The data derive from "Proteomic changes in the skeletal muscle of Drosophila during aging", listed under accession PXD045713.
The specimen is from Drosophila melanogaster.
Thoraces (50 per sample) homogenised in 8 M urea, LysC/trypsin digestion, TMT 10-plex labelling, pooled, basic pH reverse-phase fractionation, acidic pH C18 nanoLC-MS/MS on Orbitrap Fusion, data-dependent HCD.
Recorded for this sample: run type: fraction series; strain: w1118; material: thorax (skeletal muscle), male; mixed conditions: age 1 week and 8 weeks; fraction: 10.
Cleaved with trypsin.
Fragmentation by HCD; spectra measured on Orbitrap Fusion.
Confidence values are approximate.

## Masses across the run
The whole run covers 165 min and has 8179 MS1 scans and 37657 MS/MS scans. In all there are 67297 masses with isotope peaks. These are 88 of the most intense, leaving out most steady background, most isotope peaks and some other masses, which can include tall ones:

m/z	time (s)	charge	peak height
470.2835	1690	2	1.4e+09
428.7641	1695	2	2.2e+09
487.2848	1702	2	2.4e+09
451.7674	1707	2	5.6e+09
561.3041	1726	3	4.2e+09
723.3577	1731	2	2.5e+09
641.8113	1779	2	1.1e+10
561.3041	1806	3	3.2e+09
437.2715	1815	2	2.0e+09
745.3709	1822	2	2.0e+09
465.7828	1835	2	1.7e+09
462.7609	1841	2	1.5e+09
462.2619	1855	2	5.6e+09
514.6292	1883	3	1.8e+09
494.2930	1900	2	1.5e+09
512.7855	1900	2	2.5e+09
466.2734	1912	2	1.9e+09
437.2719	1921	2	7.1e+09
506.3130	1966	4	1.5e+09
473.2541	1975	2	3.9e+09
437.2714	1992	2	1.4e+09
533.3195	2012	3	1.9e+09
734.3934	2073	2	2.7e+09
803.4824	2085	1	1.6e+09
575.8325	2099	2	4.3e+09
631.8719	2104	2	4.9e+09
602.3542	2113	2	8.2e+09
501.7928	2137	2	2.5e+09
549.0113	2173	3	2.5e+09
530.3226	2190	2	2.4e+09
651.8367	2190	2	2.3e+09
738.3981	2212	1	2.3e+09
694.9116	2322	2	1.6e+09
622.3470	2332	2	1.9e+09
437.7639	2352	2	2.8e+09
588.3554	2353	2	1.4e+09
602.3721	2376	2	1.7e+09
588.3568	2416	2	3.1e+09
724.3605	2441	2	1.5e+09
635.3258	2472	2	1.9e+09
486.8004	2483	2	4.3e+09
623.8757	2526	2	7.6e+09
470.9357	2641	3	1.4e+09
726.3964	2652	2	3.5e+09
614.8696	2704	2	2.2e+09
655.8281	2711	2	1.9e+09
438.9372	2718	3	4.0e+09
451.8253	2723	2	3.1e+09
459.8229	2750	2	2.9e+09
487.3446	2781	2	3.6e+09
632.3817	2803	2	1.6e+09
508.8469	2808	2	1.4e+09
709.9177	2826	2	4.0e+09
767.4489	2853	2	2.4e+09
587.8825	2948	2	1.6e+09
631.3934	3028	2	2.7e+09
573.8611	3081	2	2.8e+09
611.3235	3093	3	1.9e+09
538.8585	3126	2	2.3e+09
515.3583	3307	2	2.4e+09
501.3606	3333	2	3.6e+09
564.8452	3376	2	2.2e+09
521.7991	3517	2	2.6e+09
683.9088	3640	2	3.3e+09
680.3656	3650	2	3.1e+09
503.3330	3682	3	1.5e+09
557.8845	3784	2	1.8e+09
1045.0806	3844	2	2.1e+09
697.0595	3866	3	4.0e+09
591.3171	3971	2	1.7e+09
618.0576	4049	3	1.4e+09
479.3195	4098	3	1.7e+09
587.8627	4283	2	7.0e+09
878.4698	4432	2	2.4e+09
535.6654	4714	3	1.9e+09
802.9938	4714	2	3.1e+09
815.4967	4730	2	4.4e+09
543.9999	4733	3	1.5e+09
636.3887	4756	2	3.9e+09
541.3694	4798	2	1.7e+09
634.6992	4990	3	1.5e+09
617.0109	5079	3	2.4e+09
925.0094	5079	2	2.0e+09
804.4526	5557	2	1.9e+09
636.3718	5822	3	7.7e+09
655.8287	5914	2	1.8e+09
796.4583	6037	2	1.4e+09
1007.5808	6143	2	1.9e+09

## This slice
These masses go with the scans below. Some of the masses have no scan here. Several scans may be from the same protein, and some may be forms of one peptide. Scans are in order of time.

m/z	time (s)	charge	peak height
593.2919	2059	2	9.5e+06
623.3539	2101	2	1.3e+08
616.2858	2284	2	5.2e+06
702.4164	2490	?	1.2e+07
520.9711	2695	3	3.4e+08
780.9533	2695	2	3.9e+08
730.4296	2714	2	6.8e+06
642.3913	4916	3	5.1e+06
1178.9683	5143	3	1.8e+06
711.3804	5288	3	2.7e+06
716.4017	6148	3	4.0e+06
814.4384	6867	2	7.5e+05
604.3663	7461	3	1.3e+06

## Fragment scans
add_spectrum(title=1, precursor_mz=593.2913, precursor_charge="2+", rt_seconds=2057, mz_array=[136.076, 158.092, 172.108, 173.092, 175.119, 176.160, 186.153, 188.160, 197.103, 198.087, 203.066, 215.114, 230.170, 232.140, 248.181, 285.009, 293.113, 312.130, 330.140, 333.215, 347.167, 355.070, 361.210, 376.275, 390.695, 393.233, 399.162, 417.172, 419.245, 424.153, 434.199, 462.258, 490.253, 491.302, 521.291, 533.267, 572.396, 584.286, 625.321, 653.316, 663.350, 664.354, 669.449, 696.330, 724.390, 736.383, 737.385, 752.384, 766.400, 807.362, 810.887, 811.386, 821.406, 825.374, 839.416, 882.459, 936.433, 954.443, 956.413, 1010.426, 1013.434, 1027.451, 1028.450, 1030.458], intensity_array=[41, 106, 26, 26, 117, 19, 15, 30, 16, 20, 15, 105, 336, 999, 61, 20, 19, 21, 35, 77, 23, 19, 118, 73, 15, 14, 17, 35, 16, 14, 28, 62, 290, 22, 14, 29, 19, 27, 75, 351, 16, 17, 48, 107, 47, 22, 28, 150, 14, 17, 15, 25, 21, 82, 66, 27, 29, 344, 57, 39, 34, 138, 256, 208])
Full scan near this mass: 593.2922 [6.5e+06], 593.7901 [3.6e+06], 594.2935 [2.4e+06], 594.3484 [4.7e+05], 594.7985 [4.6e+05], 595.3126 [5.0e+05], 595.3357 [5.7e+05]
Marked peaks:
136.08,immonium Y
158.09,y1-NH3
175.12,y1
203.07,int(SD)
215.11,y2-NH3
230.17,intact tag
232.14,y2
293.11,int(EY)
330.14,y3-NH3
333.22,a1
347.17,y3
361.21,b1
417.17,y4-NH3
434.20,y4
462.26,a2
490.25,b2
533.27,y5
584.29,p-H2O++
625.32,a3
653.32,b3
696.33,y6
724.39,a4
752.38,b4
807.36,y7-H2O
821.41,b5-H2O
825.37,y7
839.42,b5
936.43,b6-H2O
954.44,b6
Match: (+229.16)-MEYVSDGR - near certain, 99%
From: DNA topoisomerase 2 (Top2, P15348)

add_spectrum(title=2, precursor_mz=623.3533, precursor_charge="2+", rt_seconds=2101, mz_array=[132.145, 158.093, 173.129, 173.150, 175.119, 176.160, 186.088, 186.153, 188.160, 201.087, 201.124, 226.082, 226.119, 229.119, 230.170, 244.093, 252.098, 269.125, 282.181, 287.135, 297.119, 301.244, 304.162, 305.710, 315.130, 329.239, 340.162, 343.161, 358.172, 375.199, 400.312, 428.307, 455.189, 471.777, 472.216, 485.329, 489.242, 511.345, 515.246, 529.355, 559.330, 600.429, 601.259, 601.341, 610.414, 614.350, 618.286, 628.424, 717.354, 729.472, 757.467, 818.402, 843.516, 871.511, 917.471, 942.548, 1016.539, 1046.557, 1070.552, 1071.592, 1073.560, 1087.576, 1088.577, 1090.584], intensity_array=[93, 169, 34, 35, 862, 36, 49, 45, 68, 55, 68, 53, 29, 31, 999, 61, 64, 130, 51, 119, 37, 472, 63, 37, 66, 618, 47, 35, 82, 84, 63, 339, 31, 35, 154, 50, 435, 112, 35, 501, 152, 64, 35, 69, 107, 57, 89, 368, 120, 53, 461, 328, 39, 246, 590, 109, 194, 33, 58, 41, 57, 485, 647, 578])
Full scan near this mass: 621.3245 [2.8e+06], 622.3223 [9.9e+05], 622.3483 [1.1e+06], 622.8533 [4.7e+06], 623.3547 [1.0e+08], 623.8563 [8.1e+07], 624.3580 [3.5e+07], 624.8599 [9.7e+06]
Marked peaks:
158.09,y1-NH3
173.13,int(VT-CO)
175.12,y1
186.09,int(NA)
201.09,int(AE)
201.12,int(VT)
226.08,int(EN-H2O)
229.12,int(VE)
230.17,intact tag
244.09,int(EN)
287.14,y2-NH3
297.12,int(ENA-H2O)
301.24,a1
304.16,y2
315.13,int(ENA)
329.24,b1
343.16,int(VEN)
358.17,y3-NH3
375.20,y3
400.31,a2
428.31,b2
472.22,y4-NH3
489.24,y4
511.35,b3-H2O
529.36,b3
600.43,a4
601.26,y5-NH3
610.41,b4-H2O
614.35,p-H2O++
618.29,y5
628.42,b4
717.35,y6
729.47,a5
757.47,b5
818.40,y7
843.52,a6
871.51,b6
917.47,y8
942.55,b7
1071.59,b8
Match: (+229.16)-VVTVENAER - near certain, 99%
From: Isocitrate dehydrogenase (NAD(+)) 3 non-catalytic subunit gamma, isoform A (Idh3g, Q8MT18)

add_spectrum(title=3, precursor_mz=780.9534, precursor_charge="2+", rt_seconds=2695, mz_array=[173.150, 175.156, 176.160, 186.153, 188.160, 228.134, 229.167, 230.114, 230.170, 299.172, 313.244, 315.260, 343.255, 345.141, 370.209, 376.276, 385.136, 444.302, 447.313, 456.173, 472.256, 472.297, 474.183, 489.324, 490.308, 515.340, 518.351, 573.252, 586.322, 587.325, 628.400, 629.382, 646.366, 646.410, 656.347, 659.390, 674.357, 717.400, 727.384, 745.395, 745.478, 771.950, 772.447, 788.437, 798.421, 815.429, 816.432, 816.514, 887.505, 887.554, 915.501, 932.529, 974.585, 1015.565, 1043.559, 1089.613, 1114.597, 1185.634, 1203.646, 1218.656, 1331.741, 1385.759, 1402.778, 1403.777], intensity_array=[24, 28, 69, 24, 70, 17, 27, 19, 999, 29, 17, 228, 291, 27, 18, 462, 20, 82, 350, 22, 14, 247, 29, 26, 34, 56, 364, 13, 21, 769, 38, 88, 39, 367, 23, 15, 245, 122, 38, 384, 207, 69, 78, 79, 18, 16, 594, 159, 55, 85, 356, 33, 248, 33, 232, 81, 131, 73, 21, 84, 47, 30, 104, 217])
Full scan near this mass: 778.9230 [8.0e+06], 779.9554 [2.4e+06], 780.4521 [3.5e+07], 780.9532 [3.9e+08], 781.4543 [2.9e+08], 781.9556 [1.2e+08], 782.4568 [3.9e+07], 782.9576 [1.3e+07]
Marked peaks:
228.13,int(VQ)
230.11,int(SAA)
230.17,intact tag
299.17,int(AVQ)
315.26,a1
343.26,b1
345.14,int(DSAA)
370.21,int(AAVQ)
376.28,y1
444.30,a2
447.31,y2
472.30,b2
518.35,y3
587.33,b3
628.40,y4-H2O
629.38,y4-NH3
646.37,a4
646.41,y4
656.35,b4-H2O
674.36,b4
717.40,a5
727.38,b5-H2O
745.40,b5
745.48,y5
771.95,p-H2O++
772.45,p-NH3++
788.44,a6
798.42,b6-H2O
816.43,b6
816.51,y6
887.51,a7
887.55,y7
915.50,b7
974.59,y8
1015.57,a8
1043.56,b8
1089.61,y9
1114.60,b9
1185.63,b10
1218.66,y10
Match: (+229.16)-LEDSAAVQAAK(+229.16) - near certain, 99%
From: Cuticular protein 57A, isoform A (Cpr57A, Q7K5J8)

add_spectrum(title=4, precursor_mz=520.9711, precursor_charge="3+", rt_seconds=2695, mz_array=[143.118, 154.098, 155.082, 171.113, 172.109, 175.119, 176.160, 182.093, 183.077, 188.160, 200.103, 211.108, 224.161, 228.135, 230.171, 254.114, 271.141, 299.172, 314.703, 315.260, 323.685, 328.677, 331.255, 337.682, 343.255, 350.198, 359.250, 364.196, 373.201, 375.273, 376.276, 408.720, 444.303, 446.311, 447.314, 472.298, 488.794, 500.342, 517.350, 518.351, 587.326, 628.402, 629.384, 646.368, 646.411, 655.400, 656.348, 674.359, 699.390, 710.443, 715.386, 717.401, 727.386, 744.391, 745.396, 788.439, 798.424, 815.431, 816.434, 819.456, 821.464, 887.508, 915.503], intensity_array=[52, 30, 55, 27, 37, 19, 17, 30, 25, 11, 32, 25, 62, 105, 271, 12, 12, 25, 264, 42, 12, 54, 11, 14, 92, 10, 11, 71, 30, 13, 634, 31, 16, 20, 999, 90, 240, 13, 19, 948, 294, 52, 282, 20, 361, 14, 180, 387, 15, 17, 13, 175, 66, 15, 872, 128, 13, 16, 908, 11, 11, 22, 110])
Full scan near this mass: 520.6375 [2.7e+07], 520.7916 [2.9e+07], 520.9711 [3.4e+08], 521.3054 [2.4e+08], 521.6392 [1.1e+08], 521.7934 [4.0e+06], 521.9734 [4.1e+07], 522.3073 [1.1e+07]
Same neutral mass as scan 3, in a different charge state and at about the same time. Recurring here: scan 3's b4, b5, b6, b7, y1, y2, y3 and y4.
Marked peaks:
143.12,int(AV-CO)
171.11,int(AV)
172.11,int(QA-CO)
200.10,int(QA)
224.16,y2++
228.14,int(VQ)
230.17,intact tag
271.14,int(QAA)
299.17,int(AVQ)
315.26,a1
343.26,b1
359.25,y1-NH3
376.28,y1
444.30,a2
447.31,y2
472.30,b2
500.34,y3-H2O
518.35,y3
587.33,b3
628.40,y4-H2O
629.38,y4-NH3
646.37,a4
646.41,y4
656.35,b4-H2O
674.36,b4
717.40,a5
727.39,b5-H2O
745.40,b5
788.44,a6
798.42,b6-H2O
816.43,b6
887.51,a7
915.50,b7
Match: (+229.16)-LEDSAAVQAAK(+229.16) - near certain, 99%
From: Cuticular protein 57A, isoform A (Cpr57A, Q7K5J8)

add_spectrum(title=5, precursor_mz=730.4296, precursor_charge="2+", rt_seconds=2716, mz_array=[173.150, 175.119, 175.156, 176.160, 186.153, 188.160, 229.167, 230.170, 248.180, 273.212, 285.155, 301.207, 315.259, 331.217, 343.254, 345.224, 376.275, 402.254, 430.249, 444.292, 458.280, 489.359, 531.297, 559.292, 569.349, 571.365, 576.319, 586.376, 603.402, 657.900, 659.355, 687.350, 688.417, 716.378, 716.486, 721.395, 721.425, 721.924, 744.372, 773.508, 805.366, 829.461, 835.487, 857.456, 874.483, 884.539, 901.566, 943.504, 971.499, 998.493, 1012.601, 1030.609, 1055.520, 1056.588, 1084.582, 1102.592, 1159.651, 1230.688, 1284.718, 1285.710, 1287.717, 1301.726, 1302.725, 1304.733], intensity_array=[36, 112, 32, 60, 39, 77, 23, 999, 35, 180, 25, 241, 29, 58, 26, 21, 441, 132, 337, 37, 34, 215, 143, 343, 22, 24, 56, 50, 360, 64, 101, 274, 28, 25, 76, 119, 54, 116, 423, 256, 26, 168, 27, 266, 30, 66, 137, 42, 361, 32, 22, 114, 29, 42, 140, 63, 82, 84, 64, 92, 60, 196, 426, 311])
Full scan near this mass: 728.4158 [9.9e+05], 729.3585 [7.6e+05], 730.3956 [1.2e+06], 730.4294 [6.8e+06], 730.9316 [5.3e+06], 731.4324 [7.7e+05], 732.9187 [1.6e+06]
Marked peaks:
230.17,intact tag
273.21,a1
285.16,int(GIN)
301.21,b1
376.28,y1
402.25,a2
430.25,b2
489.36,y2
531.30,a3
559.29,b3
586.38,y3-NH3
603.40,y3
659.36,a4
687.35,b4
716.38,a5
716.49,y4
721.43,p-H2O++
744.37,b5
773.51,y5
829.46,a6
857.46,b6
884.54,y6-NH3
901.57,y6
943.50,a7
971.50,b7
1012.60,y7-H2O
1030.61,y7
1056.59,a8
1084.58,b8
1159.65,y8
Match: (+229.16)-AEEQGINLK(+229.16) - near certain, 99%
From: DNA topoisomerase 2 (Top2, P15348)

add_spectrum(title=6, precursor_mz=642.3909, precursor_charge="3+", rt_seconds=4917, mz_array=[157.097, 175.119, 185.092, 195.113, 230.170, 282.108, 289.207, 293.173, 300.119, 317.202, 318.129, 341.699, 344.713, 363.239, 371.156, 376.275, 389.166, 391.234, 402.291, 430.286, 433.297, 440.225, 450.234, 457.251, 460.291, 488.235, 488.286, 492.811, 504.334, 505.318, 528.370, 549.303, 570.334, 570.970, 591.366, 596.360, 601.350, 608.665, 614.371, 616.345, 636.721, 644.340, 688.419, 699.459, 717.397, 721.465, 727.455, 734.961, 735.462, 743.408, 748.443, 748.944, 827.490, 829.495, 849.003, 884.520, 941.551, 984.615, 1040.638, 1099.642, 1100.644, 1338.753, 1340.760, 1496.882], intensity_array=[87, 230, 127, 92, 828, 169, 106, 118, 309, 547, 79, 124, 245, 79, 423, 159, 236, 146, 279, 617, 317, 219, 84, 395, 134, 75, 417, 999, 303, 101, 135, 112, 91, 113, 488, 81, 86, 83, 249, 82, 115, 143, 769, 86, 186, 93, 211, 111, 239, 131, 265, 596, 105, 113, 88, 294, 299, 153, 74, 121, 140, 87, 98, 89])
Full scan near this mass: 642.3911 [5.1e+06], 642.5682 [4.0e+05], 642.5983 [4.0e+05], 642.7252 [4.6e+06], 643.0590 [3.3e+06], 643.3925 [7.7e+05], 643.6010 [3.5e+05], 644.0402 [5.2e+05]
Marked peaks:
175.12,y1
230.17,intact tag
289.21,a1
317.20,b1
402.29,a2
430.29,b2
440.23,y4-NH3
457.25,y4
492.81,y7++
528.37,int(GLK(+229.16))
596.36,b4-H2O
614.37,b4
636.72,p-NH3+++
699.46,a5
727.46,b5
734.96,b10++
748.44,y12++
941.55,b7
984.62,y7
1099.64,y8
1100.64,y8 isotope
Match: (+229.16)-SIPSLVDGLK(+229.16)PGQR - near certain, 98%
From: DNA topoisomerase 2 (Top2, P15348)

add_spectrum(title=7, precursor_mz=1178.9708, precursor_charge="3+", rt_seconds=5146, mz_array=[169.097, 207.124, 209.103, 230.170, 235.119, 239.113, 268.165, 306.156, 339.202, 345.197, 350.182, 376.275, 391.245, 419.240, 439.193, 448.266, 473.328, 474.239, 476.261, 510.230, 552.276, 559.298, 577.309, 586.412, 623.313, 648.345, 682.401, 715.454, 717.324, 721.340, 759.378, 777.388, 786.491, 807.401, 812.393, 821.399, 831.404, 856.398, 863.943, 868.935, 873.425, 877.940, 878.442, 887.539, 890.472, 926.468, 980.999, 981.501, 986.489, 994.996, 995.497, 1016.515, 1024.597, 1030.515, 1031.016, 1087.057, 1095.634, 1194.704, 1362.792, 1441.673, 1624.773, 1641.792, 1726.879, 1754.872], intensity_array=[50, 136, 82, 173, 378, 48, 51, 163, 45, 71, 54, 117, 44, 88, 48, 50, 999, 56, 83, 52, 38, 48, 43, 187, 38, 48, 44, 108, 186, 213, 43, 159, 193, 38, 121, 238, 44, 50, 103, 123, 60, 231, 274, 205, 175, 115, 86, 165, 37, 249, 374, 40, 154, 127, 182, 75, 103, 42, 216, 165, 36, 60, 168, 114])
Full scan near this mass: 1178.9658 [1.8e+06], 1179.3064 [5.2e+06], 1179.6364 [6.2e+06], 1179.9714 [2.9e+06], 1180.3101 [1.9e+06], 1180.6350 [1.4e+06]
Marked peaks:
169.10,int(PA)
207.12,int(PH-CO)
209.10,int(HA)
230.17,intact tag
235.12,int(PH)
239.11,int(HT)
268.17,int(PAV)
306.16,int(PHA)
339.20,int(PAVA)
345.20,b1
376.28,y1
419.24,int(LPHA)
439.19,int(HTAE)
473.33,y2
474.24,b2
476.26,int(PAVAH)
577.31,int(PAVAHT)
586.41,y3
715.45,y4
717.32,b5
721.34,b11++
786.49,y5
812.39,b13-H2O++
821.40,b13++
856.40,b6-NH3
868.94,b14-H2O++
873.43,b6
877.94,b14++
878.44,b14++ isotope
887.54,y6
926.47,b15++
986.49,b16-NH3++
995.00,b16++
995.50,b16++ isotope
1024.60,y7
1030.52,b17++
1031.02,b17++ isotope
1087.06,b18++
1095.63,y8
1194.70,y9
1362.79,y11
1441.67,b11
1624.77,b13-NH3
1641.79,b13
1726.88,a14
1754.87,b14
Match: (+229.16)-DEAGDRPQVEDLSLPHALPAVAHTAELPK(+229.16) - near certain, 99%
From: GH07049p (Dmel\CG6409, Q9VTC3)

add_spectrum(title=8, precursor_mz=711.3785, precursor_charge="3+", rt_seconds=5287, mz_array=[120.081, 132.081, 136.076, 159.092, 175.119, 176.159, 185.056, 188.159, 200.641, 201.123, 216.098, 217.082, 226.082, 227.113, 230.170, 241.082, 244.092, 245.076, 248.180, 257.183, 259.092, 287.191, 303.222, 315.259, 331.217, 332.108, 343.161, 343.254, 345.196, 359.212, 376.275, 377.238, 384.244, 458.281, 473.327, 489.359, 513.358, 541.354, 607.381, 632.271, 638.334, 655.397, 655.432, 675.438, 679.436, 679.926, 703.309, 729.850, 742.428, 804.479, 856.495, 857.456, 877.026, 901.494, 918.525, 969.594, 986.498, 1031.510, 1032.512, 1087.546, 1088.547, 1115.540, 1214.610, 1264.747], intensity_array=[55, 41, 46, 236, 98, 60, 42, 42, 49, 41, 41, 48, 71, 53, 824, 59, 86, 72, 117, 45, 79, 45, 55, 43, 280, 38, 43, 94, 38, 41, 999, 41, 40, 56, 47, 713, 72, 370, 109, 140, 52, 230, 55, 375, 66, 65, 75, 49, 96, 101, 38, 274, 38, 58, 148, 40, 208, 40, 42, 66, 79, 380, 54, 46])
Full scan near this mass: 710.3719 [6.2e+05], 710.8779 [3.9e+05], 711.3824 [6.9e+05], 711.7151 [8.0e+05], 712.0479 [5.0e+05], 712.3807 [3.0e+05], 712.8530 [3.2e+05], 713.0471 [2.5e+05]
Marked peaks:
159.09,immonium W
216.10,int(NE-CO)
217.08,int(DE-CO)
226.08,int(NE-H2O)
230.17,intact tag
241.08,int(EE-H2O)
244.09,int(NE)
245.08,int(DE)
259.09,int(EE)
303.22,a1
331.22,b1
332.11,int(SDE)
343.16,int(EVN)
376.28,y1
489.36,y2
513.36,a3
541.35,b3
655.40,b4
675.44,y3
742.43,b5
804.48,y4
857.46,b6
901.49,y5-NH3
918.53,y5
986.50,b7
1087.55,a8
1088.55,a8 isotope
1115.54,b8
1214.61,b9
Match: (+229.16)-TPINSDEEVNEWLK(+229.16) - near certain, 99%
From: GH07301p (CT9987, Q9W0J9)

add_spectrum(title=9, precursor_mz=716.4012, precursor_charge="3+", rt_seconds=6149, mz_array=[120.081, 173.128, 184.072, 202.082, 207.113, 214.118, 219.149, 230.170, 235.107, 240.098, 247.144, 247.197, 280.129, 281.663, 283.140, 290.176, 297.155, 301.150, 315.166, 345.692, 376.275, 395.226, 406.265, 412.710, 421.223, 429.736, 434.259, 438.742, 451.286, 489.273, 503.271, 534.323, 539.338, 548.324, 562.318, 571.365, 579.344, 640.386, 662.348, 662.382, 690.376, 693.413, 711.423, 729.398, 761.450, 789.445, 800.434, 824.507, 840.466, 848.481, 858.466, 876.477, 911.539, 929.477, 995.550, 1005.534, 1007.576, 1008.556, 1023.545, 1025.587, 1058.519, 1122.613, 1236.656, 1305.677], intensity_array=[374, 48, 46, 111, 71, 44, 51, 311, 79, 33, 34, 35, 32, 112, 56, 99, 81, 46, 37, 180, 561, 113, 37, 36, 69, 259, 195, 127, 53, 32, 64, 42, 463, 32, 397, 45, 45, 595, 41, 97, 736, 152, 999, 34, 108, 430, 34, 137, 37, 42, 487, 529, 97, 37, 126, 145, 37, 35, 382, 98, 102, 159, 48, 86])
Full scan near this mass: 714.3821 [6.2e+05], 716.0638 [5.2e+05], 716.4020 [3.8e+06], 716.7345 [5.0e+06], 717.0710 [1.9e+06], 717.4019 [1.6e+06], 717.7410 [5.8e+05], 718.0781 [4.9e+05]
Marked peaks:
120.08,immonium F
184.07,int(NS-H2O)
202.08,int(NS)
207.11,int(SF-CO)
214.12,int(VN)
219.15,int(FV-CO)
230.17,intact tag
235.11,int(SF)
247.14,int(FV)
283.14,int(VNS-H2O)
297.16,int(QVS-H2O)
301.15,int(VNS)
315.17,int(QVS)
376.28,y1
406.27,a2
434.26,b2
534.32,a3
539.34,y2
562.32,b3
640.39,y3
662.38,a4
690.38,b4
693.41,y4-H2O
711.42,y4
761.45,a5
789.45,b5
824.51,y5
848.48,a6
858.47,b6-H2O
876.48,b6
911.54,y6
995.55,a7
1005.53,b7-H2O
1007.58,y7-H2O
1008.56,y7-NH3
1023.55,b7
1025.59,y7
1122.61,b8
1236.66,b9
1305.68,b10-H2O
Match: (+229.16)-GFQQVSFVNSIATYK(+229.16) - near certain, 99%
From: DNA topoisomerase 2 (Top2, P15348)

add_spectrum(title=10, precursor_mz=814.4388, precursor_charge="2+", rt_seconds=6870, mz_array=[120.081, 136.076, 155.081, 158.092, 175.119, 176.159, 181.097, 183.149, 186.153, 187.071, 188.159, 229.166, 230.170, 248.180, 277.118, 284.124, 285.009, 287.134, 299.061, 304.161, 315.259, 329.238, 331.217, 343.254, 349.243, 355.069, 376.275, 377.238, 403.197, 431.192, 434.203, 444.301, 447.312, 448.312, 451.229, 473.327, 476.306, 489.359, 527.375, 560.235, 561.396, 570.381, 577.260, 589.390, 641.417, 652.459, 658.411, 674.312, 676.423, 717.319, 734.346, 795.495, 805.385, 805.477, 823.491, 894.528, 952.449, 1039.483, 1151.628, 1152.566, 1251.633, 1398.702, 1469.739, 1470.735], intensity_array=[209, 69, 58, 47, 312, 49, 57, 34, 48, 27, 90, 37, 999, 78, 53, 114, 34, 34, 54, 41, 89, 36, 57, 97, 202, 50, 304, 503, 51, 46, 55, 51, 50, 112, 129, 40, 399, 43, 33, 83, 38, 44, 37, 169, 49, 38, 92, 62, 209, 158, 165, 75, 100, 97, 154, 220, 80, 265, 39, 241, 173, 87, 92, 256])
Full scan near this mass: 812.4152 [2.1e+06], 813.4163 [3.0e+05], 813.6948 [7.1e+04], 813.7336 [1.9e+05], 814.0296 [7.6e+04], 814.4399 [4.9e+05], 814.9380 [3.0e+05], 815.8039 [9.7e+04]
Marked peaks:
120.08,immonium F
155.08,int(PG)
158.09,y1-NH3
175.12,y1
187.07,int(GE)
230.17,intact tag
277.12,int(EF)
284.12,int(PGE)
287.13,y2-NH3
304.16,y2
349.24,a1
377.24,b1
403.20,y7++
431.19,int(PGEF)
434.20,y3-NH3
448.31,a2
451.23,y3
476.31,b2
560.24,int(PGEFE)
561.40,a3
589.39,b3
658.41,b4-H2O
676.42,b4
717.32,y6-NH3
734.35,y6
795.50,a5
805.39,y7
805.48,b5-H2O
823.49,b5
894.53,b6
952.45,y8
1039.48,y9
1152.57,y10
1251.63,y11
Match: (+229.16)-FVISFAPGEFER - near certain, 99%
From: DNA topoisomerase 2 (Top2, P15348)

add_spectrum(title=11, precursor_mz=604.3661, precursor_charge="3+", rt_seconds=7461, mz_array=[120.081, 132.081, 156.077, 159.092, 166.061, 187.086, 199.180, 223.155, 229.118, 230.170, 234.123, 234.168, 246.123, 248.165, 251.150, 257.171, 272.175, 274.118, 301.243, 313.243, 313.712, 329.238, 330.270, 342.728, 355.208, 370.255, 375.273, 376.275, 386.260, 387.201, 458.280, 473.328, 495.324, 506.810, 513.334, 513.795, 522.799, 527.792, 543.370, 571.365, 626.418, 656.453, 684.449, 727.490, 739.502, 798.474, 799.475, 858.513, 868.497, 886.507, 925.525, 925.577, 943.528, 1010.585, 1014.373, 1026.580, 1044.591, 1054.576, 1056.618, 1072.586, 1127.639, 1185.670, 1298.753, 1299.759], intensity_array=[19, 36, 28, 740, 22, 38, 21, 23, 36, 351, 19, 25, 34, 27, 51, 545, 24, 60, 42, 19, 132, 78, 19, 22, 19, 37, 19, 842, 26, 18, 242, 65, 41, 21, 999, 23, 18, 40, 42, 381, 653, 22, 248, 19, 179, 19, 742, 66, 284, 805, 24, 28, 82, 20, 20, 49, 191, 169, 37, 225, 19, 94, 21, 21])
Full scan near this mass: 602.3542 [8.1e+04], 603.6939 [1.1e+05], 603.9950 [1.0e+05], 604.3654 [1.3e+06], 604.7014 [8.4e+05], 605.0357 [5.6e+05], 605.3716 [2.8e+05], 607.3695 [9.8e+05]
Marked peaks:
159.09,immonium W
223.16,int(LH-CO)
229.12,int(LD)
230.17,intact tag
246.12,int(SW-CO)
251.15,int(LH)
257.17,y2++
274.12,int(SW)
301.24,a1
313.71,y3++
329.24,b1
370.26,y4++
376.28,y1
387.20,int(SWI)
458.28,b2
495.32,y2-H2O
506.81,y6++
513.33,y2
543.37,a3
571.37,b3
626.42,y3
656.45,a4
684.45,b4
739.50,y4
799.48,b5
858.51,a6
868.50,b6-H2O
886.51,b6
925.58,y5
1044.59,a7
1054.58,b7-H2O
1072.59,b7
1127.64,y7
1185.67,b8
1298.75,b9
1299.76,b9 isotope
Match: (+229.16)-VELLDSWILHK(+229.16) - near certain, 99%
From: Glycerol kinase 5 (Dmel\CG1271, Q9VZV9)

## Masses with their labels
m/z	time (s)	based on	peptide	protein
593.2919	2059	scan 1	(+229.16)-MEYVSDGR	Top2
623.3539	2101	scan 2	(+229.16)-VVTVENAER	Idh3g
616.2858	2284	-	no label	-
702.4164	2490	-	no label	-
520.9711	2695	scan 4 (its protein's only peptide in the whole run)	(+229.16)-LEDSAAVQAAK(+229.16)	Cpr57A (rests on one peptide)
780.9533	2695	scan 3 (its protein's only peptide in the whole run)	(+229.16)-LEDSAAVQAAK(+229.16)	Cpr57A (rests on one peptide)
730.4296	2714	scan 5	(+229.16)-AEEQGINLK(+229.16)	Top2
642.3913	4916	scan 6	(+229.16)-SIPSLVDGLK(+229.16)PGQR	Top2
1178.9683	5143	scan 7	(+229.16)-DEAGDRPQVEDLSLPHALPAVAHTAELPK(+229.16)	GH07049p (Q9VTC3)
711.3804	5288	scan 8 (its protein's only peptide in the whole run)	(+229.16)-TPINSDEEVNEWLK(+229.16)	GH07301p (Q9W0J9) (rests on one peptide)
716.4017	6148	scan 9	(+229.16)-GFQQVSFVNSIATYK(+229.16)	Top2
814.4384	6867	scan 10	(+229.16)-FVISFAPGEFER	Top2
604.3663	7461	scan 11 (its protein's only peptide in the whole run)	(+229.16)-VELLDSWILHK(+229.16)	Glycerol kinase 5 (Q9VZV9) (rests on one peptide)

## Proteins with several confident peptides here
- Scans 1, 5, 6, 9 and 10: 5 peptides of DNA topoisomerase 2 (Top2, P15348). These scans cover residues 288-302, 694-707, 879-886, 948-959 and 1185-1193 of its 1447 residues.